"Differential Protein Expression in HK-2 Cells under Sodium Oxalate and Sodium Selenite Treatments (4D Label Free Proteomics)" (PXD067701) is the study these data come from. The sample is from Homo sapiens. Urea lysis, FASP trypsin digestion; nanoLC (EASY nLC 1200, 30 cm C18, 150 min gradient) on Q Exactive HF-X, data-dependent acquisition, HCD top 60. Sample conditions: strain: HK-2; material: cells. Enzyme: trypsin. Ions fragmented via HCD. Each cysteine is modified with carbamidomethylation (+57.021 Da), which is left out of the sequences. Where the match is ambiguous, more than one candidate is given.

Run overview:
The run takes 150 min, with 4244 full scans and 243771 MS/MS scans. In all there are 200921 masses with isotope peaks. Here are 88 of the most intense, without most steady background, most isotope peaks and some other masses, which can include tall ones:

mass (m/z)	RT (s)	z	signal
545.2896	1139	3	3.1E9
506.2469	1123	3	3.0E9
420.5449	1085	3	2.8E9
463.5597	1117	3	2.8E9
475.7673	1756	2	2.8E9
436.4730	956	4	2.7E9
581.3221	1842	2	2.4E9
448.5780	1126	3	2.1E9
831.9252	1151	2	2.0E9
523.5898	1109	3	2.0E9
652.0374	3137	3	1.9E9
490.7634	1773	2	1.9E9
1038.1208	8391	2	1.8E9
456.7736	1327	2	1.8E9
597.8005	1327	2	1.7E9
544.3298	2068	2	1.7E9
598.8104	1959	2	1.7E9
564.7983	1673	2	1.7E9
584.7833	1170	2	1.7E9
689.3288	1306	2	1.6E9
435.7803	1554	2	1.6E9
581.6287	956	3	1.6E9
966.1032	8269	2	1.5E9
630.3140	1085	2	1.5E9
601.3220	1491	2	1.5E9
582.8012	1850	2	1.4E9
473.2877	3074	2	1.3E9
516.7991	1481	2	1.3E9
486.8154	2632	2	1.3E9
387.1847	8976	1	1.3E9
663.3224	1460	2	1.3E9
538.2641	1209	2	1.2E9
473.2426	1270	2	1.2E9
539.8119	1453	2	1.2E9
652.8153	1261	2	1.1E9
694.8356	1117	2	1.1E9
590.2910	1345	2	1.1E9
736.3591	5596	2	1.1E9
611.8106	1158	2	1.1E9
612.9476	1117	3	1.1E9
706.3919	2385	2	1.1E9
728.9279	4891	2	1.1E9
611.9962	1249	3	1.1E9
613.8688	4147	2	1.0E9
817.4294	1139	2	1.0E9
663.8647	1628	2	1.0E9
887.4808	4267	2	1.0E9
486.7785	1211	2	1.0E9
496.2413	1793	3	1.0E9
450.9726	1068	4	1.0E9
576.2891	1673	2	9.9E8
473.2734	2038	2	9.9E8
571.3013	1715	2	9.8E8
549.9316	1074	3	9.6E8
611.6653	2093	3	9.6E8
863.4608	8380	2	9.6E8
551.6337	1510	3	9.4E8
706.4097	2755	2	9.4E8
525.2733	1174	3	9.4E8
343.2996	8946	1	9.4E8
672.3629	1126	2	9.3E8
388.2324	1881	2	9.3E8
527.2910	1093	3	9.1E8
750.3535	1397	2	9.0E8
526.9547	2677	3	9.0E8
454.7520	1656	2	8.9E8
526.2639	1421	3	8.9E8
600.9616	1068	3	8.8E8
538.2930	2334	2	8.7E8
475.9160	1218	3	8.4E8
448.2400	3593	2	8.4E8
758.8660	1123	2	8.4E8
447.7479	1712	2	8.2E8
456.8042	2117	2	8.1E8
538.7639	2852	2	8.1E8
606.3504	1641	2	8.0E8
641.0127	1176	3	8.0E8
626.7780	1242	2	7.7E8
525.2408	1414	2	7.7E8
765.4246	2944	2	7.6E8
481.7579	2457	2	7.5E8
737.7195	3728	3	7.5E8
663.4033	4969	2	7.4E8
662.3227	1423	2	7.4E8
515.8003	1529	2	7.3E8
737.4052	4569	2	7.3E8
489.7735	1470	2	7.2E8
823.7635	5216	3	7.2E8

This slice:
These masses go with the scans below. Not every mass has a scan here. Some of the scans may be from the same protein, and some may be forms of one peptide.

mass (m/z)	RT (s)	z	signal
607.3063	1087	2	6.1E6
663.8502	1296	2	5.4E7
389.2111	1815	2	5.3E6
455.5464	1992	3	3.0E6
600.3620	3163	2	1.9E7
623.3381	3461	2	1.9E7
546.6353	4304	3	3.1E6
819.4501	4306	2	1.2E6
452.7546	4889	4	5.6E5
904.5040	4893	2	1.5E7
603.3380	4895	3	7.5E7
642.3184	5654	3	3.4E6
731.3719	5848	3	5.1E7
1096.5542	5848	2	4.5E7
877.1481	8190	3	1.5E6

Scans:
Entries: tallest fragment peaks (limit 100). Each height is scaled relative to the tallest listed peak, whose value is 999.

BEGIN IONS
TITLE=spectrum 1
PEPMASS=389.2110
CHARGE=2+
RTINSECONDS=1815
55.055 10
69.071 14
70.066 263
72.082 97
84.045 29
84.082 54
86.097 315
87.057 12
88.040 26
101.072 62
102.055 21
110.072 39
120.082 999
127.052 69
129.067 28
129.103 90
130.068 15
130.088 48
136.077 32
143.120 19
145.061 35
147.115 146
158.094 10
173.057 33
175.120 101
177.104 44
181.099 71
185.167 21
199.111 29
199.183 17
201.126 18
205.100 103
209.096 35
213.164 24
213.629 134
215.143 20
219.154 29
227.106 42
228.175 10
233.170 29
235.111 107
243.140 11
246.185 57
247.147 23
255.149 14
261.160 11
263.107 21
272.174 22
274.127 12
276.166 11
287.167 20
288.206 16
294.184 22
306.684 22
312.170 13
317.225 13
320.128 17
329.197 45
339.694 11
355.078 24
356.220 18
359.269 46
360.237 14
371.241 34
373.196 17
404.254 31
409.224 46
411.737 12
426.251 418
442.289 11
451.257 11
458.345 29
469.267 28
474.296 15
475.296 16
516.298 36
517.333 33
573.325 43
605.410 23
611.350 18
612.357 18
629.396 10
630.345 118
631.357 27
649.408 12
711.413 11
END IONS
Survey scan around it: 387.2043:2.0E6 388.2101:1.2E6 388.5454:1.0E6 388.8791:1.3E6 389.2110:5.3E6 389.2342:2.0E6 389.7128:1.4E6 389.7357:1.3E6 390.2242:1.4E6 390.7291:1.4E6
Ions assigned: y1 +R (175.120), y2 +P (272.174), y3 +G (329.197), y4 +P (426.251), y4^2 (213.629), y5 +F (573.325), y5^2 (287.167), y6 +G (630.345), b2 +FG (205.100), y1-17 (158.094), y2-17 (255.149), y3-17 (312.170), y4-17 (409.224), a2 (177.104), immonium P (70.066), immonium F (120.082)
Top hit: FGFPGPR
P(correct): 0.99

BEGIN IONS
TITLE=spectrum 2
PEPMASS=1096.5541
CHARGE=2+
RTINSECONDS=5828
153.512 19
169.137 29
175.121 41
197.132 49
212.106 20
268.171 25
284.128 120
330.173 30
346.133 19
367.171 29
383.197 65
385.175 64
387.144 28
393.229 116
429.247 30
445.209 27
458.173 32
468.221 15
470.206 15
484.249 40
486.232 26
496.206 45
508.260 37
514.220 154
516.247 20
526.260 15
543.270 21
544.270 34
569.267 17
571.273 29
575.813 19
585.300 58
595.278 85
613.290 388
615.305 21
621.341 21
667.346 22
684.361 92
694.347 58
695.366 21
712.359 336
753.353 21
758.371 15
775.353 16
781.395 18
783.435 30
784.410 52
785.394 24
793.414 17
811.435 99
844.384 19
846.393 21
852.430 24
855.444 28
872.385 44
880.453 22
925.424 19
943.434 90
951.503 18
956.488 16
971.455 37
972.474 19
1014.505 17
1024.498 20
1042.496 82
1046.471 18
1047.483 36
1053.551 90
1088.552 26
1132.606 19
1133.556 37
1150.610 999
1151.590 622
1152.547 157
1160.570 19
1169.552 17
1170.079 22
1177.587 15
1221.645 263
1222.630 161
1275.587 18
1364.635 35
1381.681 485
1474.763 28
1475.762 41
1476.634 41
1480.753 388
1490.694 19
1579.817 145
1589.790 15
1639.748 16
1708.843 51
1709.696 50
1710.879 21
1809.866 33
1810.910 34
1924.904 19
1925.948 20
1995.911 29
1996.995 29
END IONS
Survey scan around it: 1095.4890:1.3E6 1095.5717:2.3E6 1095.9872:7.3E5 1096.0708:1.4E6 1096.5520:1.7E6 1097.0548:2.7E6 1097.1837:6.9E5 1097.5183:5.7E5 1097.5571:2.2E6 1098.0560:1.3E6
Ions assigned: y1 +R (175.121), y3 +FA (393.229), y4 +D (508.260), y5 +I (621.341), y6 +Y (784.410), y7 +A (855.444), y8 +T (956.488), y9 +P (1053.551), y10 +P (1150.610), y10^2 (575.813), y11 +A (1221.645), y12 +C (1381.681), y13 +V (1480.753), y14 +V (1579.817), y15 +E (1708.843), y16 +T (1809.866), y17 +D (1924.904), y18 +A (1995.911), b2 +VP (197.132), b3 +A (268.171), b4 +D (383.197), b5 +T (484.249), b6 +E (613.290), b7 +V (712.359), b8 +V (811.435), b9 +C (971.455), b10 +A (1042.496), y10-18 (1132.606), y10-17 (1133.556), y12-17 (1364.635), y14-18^2 (781.395), y15-17^2 (846.393), b6-18 (595.278), b7-18 (694.347), b8-18 (793.414), b10-18 (1024.498), a2 (169.137), a7 (684.361), a8 (783.435), a10 (1014.505), internal-PAD (284.128), internal-TEV (330.173), internal-PADT (385.175), internal-PADTE (514.220)
Top hit: VPADTEVVCAPPTAYIDFAR
P(correct): 0.99

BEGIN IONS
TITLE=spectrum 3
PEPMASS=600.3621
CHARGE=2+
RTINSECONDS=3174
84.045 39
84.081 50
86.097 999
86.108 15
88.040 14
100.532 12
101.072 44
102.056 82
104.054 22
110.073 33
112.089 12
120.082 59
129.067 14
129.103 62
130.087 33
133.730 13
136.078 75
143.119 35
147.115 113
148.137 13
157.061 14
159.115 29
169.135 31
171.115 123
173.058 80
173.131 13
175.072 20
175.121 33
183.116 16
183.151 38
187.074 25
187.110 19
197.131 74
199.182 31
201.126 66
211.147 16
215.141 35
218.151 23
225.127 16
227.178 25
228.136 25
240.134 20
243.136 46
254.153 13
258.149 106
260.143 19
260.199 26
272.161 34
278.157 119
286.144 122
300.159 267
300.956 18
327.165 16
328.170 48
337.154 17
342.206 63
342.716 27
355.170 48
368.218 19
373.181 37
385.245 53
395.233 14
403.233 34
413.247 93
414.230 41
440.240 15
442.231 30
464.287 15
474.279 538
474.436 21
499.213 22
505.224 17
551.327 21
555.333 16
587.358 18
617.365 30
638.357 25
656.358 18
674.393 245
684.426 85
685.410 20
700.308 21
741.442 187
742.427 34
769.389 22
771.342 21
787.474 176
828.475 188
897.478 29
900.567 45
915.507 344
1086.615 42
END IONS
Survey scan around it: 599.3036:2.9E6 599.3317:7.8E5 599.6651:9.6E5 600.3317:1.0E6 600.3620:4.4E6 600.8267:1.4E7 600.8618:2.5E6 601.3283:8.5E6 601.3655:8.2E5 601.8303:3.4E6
Ions assigned: y1 +K (147.115), y2 +A (218.151), y4 +NA (403.233), y6 +TL (617.365), y7 +G (674.393), y8 +I (787.474), y9 +L (900.567), y11 +GE (1086.615), b2 +LG (171.115), b3 +E (300.159), b4 +L (413.247), y1-18 (129.103), y1-17 (130.087), y2-17 (201.126), b4-18 (395.233), a2 (143.119), a3 (272.161), immonium E-18 (84.045), immonium K-17 (84.081), immonium L/I (86.097), immonium E (102.056)
Top hit: LGELIGTLNAAK
P(correct): 0.99

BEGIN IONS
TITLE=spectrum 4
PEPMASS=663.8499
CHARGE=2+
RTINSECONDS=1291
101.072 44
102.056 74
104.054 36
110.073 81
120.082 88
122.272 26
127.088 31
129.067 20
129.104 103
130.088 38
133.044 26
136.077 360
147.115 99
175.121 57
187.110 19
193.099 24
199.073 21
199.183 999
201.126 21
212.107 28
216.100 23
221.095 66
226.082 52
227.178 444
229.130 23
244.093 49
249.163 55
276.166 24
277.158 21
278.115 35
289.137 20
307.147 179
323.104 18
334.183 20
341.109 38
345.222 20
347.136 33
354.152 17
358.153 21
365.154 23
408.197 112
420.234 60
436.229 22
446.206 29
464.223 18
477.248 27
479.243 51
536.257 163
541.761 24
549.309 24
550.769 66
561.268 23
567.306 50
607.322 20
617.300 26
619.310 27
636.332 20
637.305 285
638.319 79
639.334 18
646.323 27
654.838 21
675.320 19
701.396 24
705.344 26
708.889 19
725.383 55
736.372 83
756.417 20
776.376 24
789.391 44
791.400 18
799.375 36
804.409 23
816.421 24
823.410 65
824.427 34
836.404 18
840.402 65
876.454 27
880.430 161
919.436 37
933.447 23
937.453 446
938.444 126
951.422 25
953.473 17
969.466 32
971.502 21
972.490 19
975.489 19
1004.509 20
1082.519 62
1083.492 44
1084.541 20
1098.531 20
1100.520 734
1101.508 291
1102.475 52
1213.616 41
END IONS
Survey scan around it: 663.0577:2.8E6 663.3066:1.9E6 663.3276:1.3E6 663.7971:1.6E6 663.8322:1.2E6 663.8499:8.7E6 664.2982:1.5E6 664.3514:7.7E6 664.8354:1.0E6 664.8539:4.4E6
Ions assigned: y1 +K (147.115), y2 +C (307.147), y3 +T (408.197), y5 +GA (536.257), y6 +T (637.305), y7 +V (736.372), y8 +S (823.410), y9 +G (880.430), y10 +G (937.453), y11 +Y (1100.520), y11^2 (550.769), b2 +II (227.178), y1-18 (129.104), y1-17 (130.088), y2-18 (289.137), y10-18 (919.436), y11-17 (1083.492), y11-18^2 (541.761), a2 (199.183), precursor-18^2 (654.838), internal-GA-28 (101.072), internal-GA (129.067), internal-SV (187.110), internal-YG-28 (193.099), internal-VT (201.126), internal-YG (221.095), internal-IY-28 (249.163), internal-IY (277.158), internal-YGG (278.115), internal-IYG (334.183), immonium C(cam) (133.044), immonium Y (136.077)
Top hit: IIYGGSVTGATCK
P(correct): 0.99

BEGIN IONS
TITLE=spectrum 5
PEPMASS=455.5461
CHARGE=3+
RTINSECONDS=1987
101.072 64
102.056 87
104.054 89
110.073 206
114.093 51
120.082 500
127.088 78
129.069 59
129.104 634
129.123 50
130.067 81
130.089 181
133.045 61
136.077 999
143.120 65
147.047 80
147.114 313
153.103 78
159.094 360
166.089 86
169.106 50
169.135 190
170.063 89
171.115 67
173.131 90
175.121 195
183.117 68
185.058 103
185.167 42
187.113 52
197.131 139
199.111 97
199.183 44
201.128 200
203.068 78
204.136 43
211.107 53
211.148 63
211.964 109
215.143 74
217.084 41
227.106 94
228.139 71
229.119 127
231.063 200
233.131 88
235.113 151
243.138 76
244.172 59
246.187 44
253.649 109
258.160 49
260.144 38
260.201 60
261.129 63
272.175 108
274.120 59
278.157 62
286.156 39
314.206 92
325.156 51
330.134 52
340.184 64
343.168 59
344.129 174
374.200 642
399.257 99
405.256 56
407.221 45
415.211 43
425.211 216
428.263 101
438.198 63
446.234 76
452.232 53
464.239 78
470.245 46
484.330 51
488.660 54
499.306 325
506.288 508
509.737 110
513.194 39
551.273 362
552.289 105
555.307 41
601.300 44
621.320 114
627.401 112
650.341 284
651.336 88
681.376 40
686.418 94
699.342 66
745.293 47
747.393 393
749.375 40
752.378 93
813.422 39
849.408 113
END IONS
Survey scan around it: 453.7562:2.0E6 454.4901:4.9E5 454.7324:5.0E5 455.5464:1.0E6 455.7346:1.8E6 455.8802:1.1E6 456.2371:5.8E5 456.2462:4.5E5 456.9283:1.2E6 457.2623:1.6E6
Ions assigned: y1 +R (175.121), y2 +P (272.175), y4 +PH (506.288), y4^2 (253.649), y5 +D (621.320), y7 +PM (849.408), y7^2 (425.211), b2 +DD (231.063), b3 +V (330.134), y8-17^2 (509.737), a2 (203.068), immonium M (104.054), immonium H (110.073), immonium W (159.094)
Top hit: DDVWPMDPHPR
P(correct): 0.99

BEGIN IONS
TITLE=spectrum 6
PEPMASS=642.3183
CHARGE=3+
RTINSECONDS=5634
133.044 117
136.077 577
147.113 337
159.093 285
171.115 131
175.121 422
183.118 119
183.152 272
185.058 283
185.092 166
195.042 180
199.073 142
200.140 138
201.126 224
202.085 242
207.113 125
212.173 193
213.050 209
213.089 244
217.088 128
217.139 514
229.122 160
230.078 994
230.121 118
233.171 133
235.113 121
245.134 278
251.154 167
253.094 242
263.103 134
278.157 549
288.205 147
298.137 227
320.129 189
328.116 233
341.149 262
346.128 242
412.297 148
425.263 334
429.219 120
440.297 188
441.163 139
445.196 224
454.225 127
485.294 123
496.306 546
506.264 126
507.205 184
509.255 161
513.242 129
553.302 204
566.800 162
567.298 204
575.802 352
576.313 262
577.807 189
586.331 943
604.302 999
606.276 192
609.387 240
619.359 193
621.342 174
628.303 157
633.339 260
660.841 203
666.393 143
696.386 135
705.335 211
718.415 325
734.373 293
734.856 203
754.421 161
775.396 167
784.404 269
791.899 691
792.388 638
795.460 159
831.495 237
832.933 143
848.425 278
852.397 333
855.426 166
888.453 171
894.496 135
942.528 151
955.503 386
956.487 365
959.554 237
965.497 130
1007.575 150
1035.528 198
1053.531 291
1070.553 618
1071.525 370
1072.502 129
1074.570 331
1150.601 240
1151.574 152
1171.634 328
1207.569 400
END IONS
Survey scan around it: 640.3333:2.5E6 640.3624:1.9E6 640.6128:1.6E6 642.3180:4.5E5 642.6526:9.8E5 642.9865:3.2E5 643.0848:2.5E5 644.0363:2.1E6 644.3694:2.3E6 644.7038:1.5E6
Against scan 2, the neutral mass is about 267.16 Da lighter. Shared peaks include scan 2's y1, y5, y6, y7, y8, y9, y10 and y10^2. Moved by the same mass: that scan's b6 to 346.128 (b3 here), b7 to 445.196 (b4 here).
Ions assigned: y1 +R (175.121), y5 (621.342), y6 +Y (784.404), y7 +A (855.426), y8 +T (956.487), y9 +P (1053.531), y10 +P (1150.601), y10^2 (575.802), b3 +DTE (346.128), b4 +V (445.196), y5-17 (604.302), y9-18 (1035.528), y10-18^2 (566.800), y10-17^2 (567.298), b2-18 (199.073), b3-18 (328.116), immonium C(cam) (133.044), immonium Y (136.077)
Top hit: DTEVVCAPPTAYIDFAR
P(correct): 0.99

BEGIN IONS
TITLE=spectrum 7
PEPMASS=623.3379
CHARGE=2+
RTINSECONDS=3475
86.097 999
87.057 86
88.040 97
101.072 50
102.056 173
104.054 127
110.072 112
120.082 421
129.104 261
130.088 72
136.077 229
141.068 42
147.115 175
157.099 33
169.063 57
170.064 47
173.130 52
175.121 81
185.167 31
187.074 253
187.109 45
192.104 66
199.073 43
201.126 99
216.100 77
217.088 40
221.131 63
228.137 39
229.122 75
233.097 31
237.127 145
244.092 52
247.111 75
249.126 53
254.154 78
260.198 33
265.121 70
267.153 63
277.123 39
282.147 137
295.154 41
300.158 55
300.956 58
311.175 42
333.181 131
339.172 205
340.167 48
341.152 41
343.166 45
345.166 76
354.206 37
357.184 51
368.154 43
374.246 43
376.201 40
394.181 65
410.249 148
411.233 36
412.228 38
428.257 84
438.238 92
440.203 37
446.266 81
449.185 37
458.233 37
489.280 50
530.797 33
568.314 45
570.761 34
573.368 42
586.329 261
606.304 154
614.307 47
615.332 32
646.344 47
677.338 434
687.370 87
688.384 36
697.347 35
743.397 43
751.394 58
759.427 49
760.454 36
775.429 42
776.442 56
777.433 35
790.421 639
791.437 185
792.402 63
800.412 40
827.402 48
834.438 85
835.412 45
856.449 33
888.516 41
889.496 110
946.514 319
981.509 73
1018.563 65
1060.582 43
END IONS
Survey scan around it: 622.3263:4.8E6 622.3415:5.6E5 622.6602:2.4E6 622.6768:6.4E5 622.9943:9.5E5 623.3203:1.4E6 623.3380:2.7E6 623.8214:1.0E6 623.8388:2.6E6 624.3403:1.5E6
Ions assigned: y1 +K (147.115), y3 +GE (333.181), y4 +I (446.266), y5 +C (606.304), y6 +A (677.338), y6^2 (339.172), y7 +I (790.421), y8 +V (889.496), y9 +G (946.514), b2 +EG (187.074), b3 +L (300.158), b4 +G (357.184), b8 (800.412), y1-18 (129.104), y1-17 (130.088), y4-18 (428.257), b2-18 (169.063), b3-18 (282.147), b5-18 (438.238), a1 (102.056), internal-GV (157.099), internal-GLG (228.137), internal-IAC (345.166), immonium L/I (86.097)
Top hit: EGLGVIACIGEK
P(correct): 0.99

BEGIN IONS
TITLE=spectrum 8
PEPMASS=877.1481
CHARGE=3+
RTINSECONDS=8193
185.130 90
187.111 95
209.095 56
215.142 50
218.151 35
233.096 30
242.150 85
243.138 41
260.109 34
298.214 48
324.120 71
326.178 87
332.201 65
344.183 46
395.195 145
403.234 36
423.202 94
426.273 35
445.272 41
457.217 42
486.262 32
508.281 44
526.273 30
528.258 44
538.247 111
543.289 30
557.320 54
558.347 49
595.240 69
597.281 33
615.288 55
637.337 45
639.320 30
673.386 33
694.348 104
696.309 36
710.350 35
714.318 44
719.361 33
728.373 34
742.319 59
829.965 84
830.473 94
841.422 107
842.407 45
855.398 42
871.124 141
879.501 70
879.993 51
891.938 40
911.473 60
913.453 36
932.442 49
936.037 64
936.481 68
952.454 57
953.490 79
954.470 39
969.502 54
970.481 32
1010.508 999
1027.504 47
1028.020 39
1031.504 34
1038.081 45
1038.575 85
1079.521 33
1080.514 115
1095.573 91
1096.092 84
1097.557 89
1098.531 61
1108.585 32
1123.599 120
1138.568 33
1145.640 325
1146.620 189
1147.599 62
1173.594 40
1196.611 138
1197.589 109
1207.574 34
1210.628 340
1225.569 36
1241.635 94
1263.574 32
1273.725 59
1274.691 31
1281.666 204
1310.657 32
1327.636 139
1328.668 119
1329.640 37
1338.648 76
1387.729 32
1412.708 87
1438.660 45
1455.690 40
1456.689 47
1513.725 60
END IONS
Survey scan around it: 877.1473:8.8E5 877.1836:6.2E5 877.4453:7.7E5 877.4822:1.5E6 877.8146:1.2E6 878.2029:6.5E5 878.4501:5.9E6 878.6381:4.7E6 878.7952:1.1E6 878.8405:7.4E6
Ions assigned: y2 +AK (218.151), y4 +IN (445.272), y6 +DI (673.386), y10 (1145.640), y11 +K (1273.725), y16^2 (829.965), y17^2 +V (879.501), y18^2 +L (936.037), y20^2 +GF (1038.081), y21^2 +D (1095.573), b2-17 (209.095), b3-17 (324.120), b6-17 (595.240), b7-17 (742.319), b8-17 (855.398), b9-18 (953.490), b9-17 (954.470), b10-18 (1010.508), b12-18 (1138.568), b13-18 (1225.569), b14-18 (1338.648), b19-17^2 (970.481), b20-18^2 (1027.504), b20-17^2 (1028.020), precursor-18^3 (871.124), internal-SLKP (426.273), y16^2+i (830.473), y20^2+i (1038.575)
Top hit: QPDVDGFLVGGASLKPEFVDIINAK
P(correct): 0.90

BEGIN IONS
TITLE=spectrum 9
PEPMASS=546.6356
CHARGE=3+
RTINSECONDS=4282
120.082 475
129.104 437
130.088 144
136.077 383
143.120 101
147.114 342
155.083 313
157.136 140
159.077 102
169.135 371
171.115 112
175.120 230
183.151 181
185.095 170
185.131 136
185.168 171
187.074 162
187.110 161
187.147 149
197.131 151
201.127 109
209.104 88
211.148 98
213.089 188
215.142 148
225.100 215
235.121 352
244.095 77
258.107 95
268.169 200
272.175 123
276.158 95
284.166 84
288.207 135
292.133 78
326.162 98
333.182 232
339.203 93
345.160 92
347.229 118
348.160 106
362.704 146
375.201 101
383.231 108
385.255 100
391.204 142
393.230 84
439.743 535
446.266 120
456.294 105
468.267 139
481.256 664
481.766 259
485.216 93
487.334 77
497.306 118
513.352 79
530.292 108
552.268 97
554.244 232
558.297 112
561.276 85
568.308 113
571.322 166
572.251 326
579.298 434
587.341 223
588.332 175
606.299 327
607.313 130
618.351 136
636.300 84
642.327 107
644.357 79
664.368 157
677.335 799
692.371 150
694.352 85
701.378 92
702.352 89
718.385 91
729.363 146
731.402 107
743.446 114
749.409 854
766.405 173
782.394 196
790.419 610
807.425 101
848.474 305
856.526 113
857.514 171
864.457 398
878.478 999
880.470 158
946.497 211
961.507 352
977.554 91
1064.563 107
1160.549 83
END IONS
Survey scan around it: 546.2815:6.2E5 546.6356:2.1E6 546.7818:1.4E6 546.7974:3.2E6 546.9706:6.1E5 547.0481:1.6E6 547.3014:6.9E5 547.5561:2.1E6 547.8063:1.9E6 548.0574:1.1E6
Compared with scan 7, the neutral mass is about 392.22 Da heavier. Shared peaks include scan 7's y1, y3, y4, y5, y6, y7 and y9. Moved by the same mass: that scan's b2 to 579.298 (b6 here), b3 to 692.371 (b7 here), b4 to 749.409 (b8 here).
Ions assigned: y1 +K (147.114), y2 +E (276.158), y3 +G (333.182), y4 +I (446.266), y5 +C (606.299), y6 +A (677.335), y7 +I (790.419), y9 +GV (946.497), y10^2 +L (530.292), b2 +HA (209.104), b4 +LA (393.230), b6 +EG (579.298), b7 +L (692.371), b8 +G (749.409), b8^2 (375.201), b9 +V (848.474), y1-18 (129.104), y1-17 (130.088), b6-18 (561.276), b8-18 (731.402), b13-18^2 (644.357), internal-IAC (345.160)
Top hit: HALAEGLGVIACIGEK
P(correct): 0.99

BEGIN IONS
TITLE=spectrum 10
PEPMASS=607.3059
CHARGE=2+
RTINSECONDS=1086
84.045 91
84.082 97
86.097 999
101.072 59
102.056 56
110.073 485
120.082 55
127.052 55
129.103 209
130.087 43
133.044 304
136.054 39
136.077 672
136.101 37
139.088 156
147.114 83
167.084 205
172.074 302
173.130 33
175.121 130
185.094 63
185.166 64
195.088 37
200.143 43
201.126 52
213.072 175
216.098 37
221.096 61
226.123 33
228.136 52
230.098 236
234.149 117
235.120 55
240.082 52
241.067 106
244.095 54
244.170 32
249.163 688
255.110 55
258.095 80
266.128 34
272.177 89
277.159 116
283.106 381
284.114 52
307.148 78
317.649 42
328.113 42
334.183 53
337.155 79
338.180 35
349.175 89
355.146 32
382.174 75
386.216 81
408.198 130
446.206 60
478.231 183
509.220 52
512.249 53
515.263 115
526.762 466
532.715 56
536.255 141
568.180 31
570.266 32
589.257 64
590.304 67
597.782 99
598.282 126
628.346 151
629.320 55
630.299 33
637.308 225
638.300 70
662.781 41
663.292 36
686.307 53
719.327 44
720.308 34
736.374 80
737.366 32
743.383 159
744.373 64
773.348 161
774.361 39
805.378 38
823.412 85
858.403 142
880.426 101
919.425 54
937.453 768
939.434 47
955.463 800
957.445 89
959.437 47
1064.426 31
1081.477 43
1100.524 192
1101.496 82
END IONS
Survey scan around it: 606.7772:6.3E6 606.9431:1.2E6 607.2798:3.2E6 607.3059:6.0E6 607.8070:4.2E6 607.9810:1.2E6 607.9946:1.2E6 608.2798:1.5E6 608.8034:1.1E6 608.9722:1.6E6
Compared with scan 4, the neutral mass is about 113.09 Da lighter. Shared peaks include that scan's y3, y5, y6, y7, y8, y9, y10 and y11.
Ions assigned: y1 +K (147.114), y2 +C (307.148), y3 +T (408.198), y5 +GA (536.255), y6 +T (637.308), y7 +V (736.374), y8 +S (823.412), y9 +G (880.426), y10 +G (937.453), y11 +Y (1100.524), b2 +IY (277.159), b3 +G (334.183), b5 +GS (478.231), y1-18 (129.103), y1-17 (130.087), y10-18 (919.425), a2 (249.163), immonium K-17 (84.082), immonium L/I (86.097), immonium C(cam) (133.044), immonium Y (136.077)
Top hit: IYGGSVTGATCK
P(correct): 0.99

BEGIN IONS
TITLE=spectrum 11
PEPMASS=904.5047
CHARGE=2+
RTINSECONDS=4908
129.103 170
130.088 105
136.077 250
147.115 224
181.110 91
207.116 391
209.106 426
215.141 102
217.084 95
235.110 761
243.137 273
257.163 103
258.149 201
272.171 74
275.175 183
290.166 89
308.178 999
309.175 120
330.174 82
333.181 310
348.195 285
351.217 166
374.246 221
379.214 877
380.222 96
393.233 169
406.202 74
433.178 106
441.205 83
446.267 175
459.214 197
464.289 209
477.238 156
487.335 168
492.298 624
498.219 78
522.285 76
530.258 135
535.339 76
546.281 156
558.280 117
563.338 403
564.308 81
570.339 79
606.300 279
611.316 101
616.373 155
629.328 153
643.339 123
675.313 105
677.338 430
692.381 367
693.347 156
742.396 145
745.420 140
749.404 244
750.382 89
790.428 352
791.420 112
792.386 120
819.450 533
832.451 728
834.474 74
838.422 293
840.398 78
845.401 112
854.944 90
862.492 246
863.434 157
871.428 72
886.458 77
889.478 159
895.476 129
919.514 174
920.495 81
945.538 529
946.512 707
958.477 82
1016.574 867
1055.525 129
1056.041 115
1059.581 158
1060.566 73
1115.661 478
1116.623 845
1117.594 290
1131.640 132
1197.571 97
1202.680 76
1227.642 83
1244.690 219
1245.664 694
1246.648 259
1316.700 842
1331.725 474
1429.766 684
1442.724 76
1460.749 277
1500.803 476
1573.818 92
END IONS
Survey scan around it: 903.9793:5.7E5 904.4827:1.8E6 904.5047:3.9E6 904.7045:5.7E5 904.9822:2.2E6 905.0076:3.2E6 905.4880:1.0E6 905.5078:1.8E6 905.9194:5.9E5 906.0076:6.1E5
Compared with scan 9, the neutral mass is about 170.11 Da heavier. Shared peaks include that scan's y1, y3, y4, y5, y6, y7 and y9. Moved by the same mass: scan 9's b2 to 379.214 (b4 here), b4 to 563.338 (b6 here), b6 to 749.404 (b8 here), b7 to 862.492 (b9 here), b8 to 919.514 (b10 here).
Ions assigned: y1 +K (147.115), y3 +GE (333.181), y4 +I (446.267), y5 +C (606.300), y6 +A (677.338), y7 +I (790.428), y8 +V (889.478), y9 +G (946.512), y10 +L (1059.581), y11 +G (1116.623), y12 +E (1245.664), y13 +A (1316.700), y14 +L (1429.766), y15 +A (1500.803), y16^2 +H (819.450), b3 +VAH (308.178), b4 +A (379.214), b5 +L (492.298), b6 +A (563.338), b7 +E (692.381), b8 +G (749.404), b9 +L (862.492), b10 +G (919.514), y1-18 (129.103), y1-17 (130.088), y2-18 (258.149), y12-18 (1227.642), y15-17^2 (742.396), b3-18 (290.166), a4 (351.217), a6 (535.339), internal-AH-28 (181.110), internal-AH (209.106)
Top hit: VAHALAEGLGVIACIGEK
P(correct): 0.99
Probably co-isolated: AYLESEVAISEELVQK, charge 2, m/z 904.48; its peaks: b2 (235.110), y2 (275.175), b3 (348.195), y3 (374.246), b4 (477.238), y5 (616.373), y6 (745.420), b7 (792.386), y7 (832.451), y8 (945.538), y9 (1016.574), y11 (1244.690), y12 (1331.725)

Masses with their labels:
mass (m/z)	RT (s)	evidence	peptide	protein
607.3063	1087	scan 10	IYGGSVTGATCK	TPI1
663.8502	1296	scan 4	IIYGGSVTGATCK	TPI1
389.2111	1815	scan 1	FGFPGPR	HAX1
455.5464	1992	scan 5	DDVWPMDPHPR	HAX1
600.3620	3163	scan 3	LGELIGTLNAAK	TPI1
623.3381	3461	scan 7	EGLGVIACIGEK	TPI1
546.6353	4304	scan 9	HALAEGLGVIACIGEK	TPI1
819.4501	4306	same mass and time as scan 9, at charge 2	HALAEGLGVIACIGEK	TPI1
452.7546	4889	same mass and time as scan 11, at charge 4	VAHALAEGLGVIACIGEK	TPI1
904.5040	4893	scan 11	VAHALAEGLGVIACIGEK	TPI1
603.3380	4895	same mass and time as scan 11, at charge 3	VAHALAEGLGVIACIGEK	TPI1
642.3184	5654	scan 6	DTEVVCAPPTAYIDFAR	TPI1
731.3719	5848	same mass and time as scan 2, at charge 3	VPADTEVVCAPPTAYIDFAR	TPI1
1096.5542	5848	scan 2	VPADTEVVCAPPTAYIDFAR	TPI1
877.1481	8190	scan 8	QPDVDGFLVGGASLKPEFVDIINAK	TPI1

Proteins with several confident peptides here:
- Scans 1 and 5: 2 peptides of HCLS1-associated protein X-1 (HAX1, O00165). These scans cover residues 11-17 and 170-180 of its 279 residues.
- Scans 2, 3, 4, 6, 7, 8, 9, 10 and 11: 9 peptides of Triosephosphate isomerase (TPI1, P60174). These scans cover residues 22-53, 114-131, 207-219 and 224-248 of its 249 residues.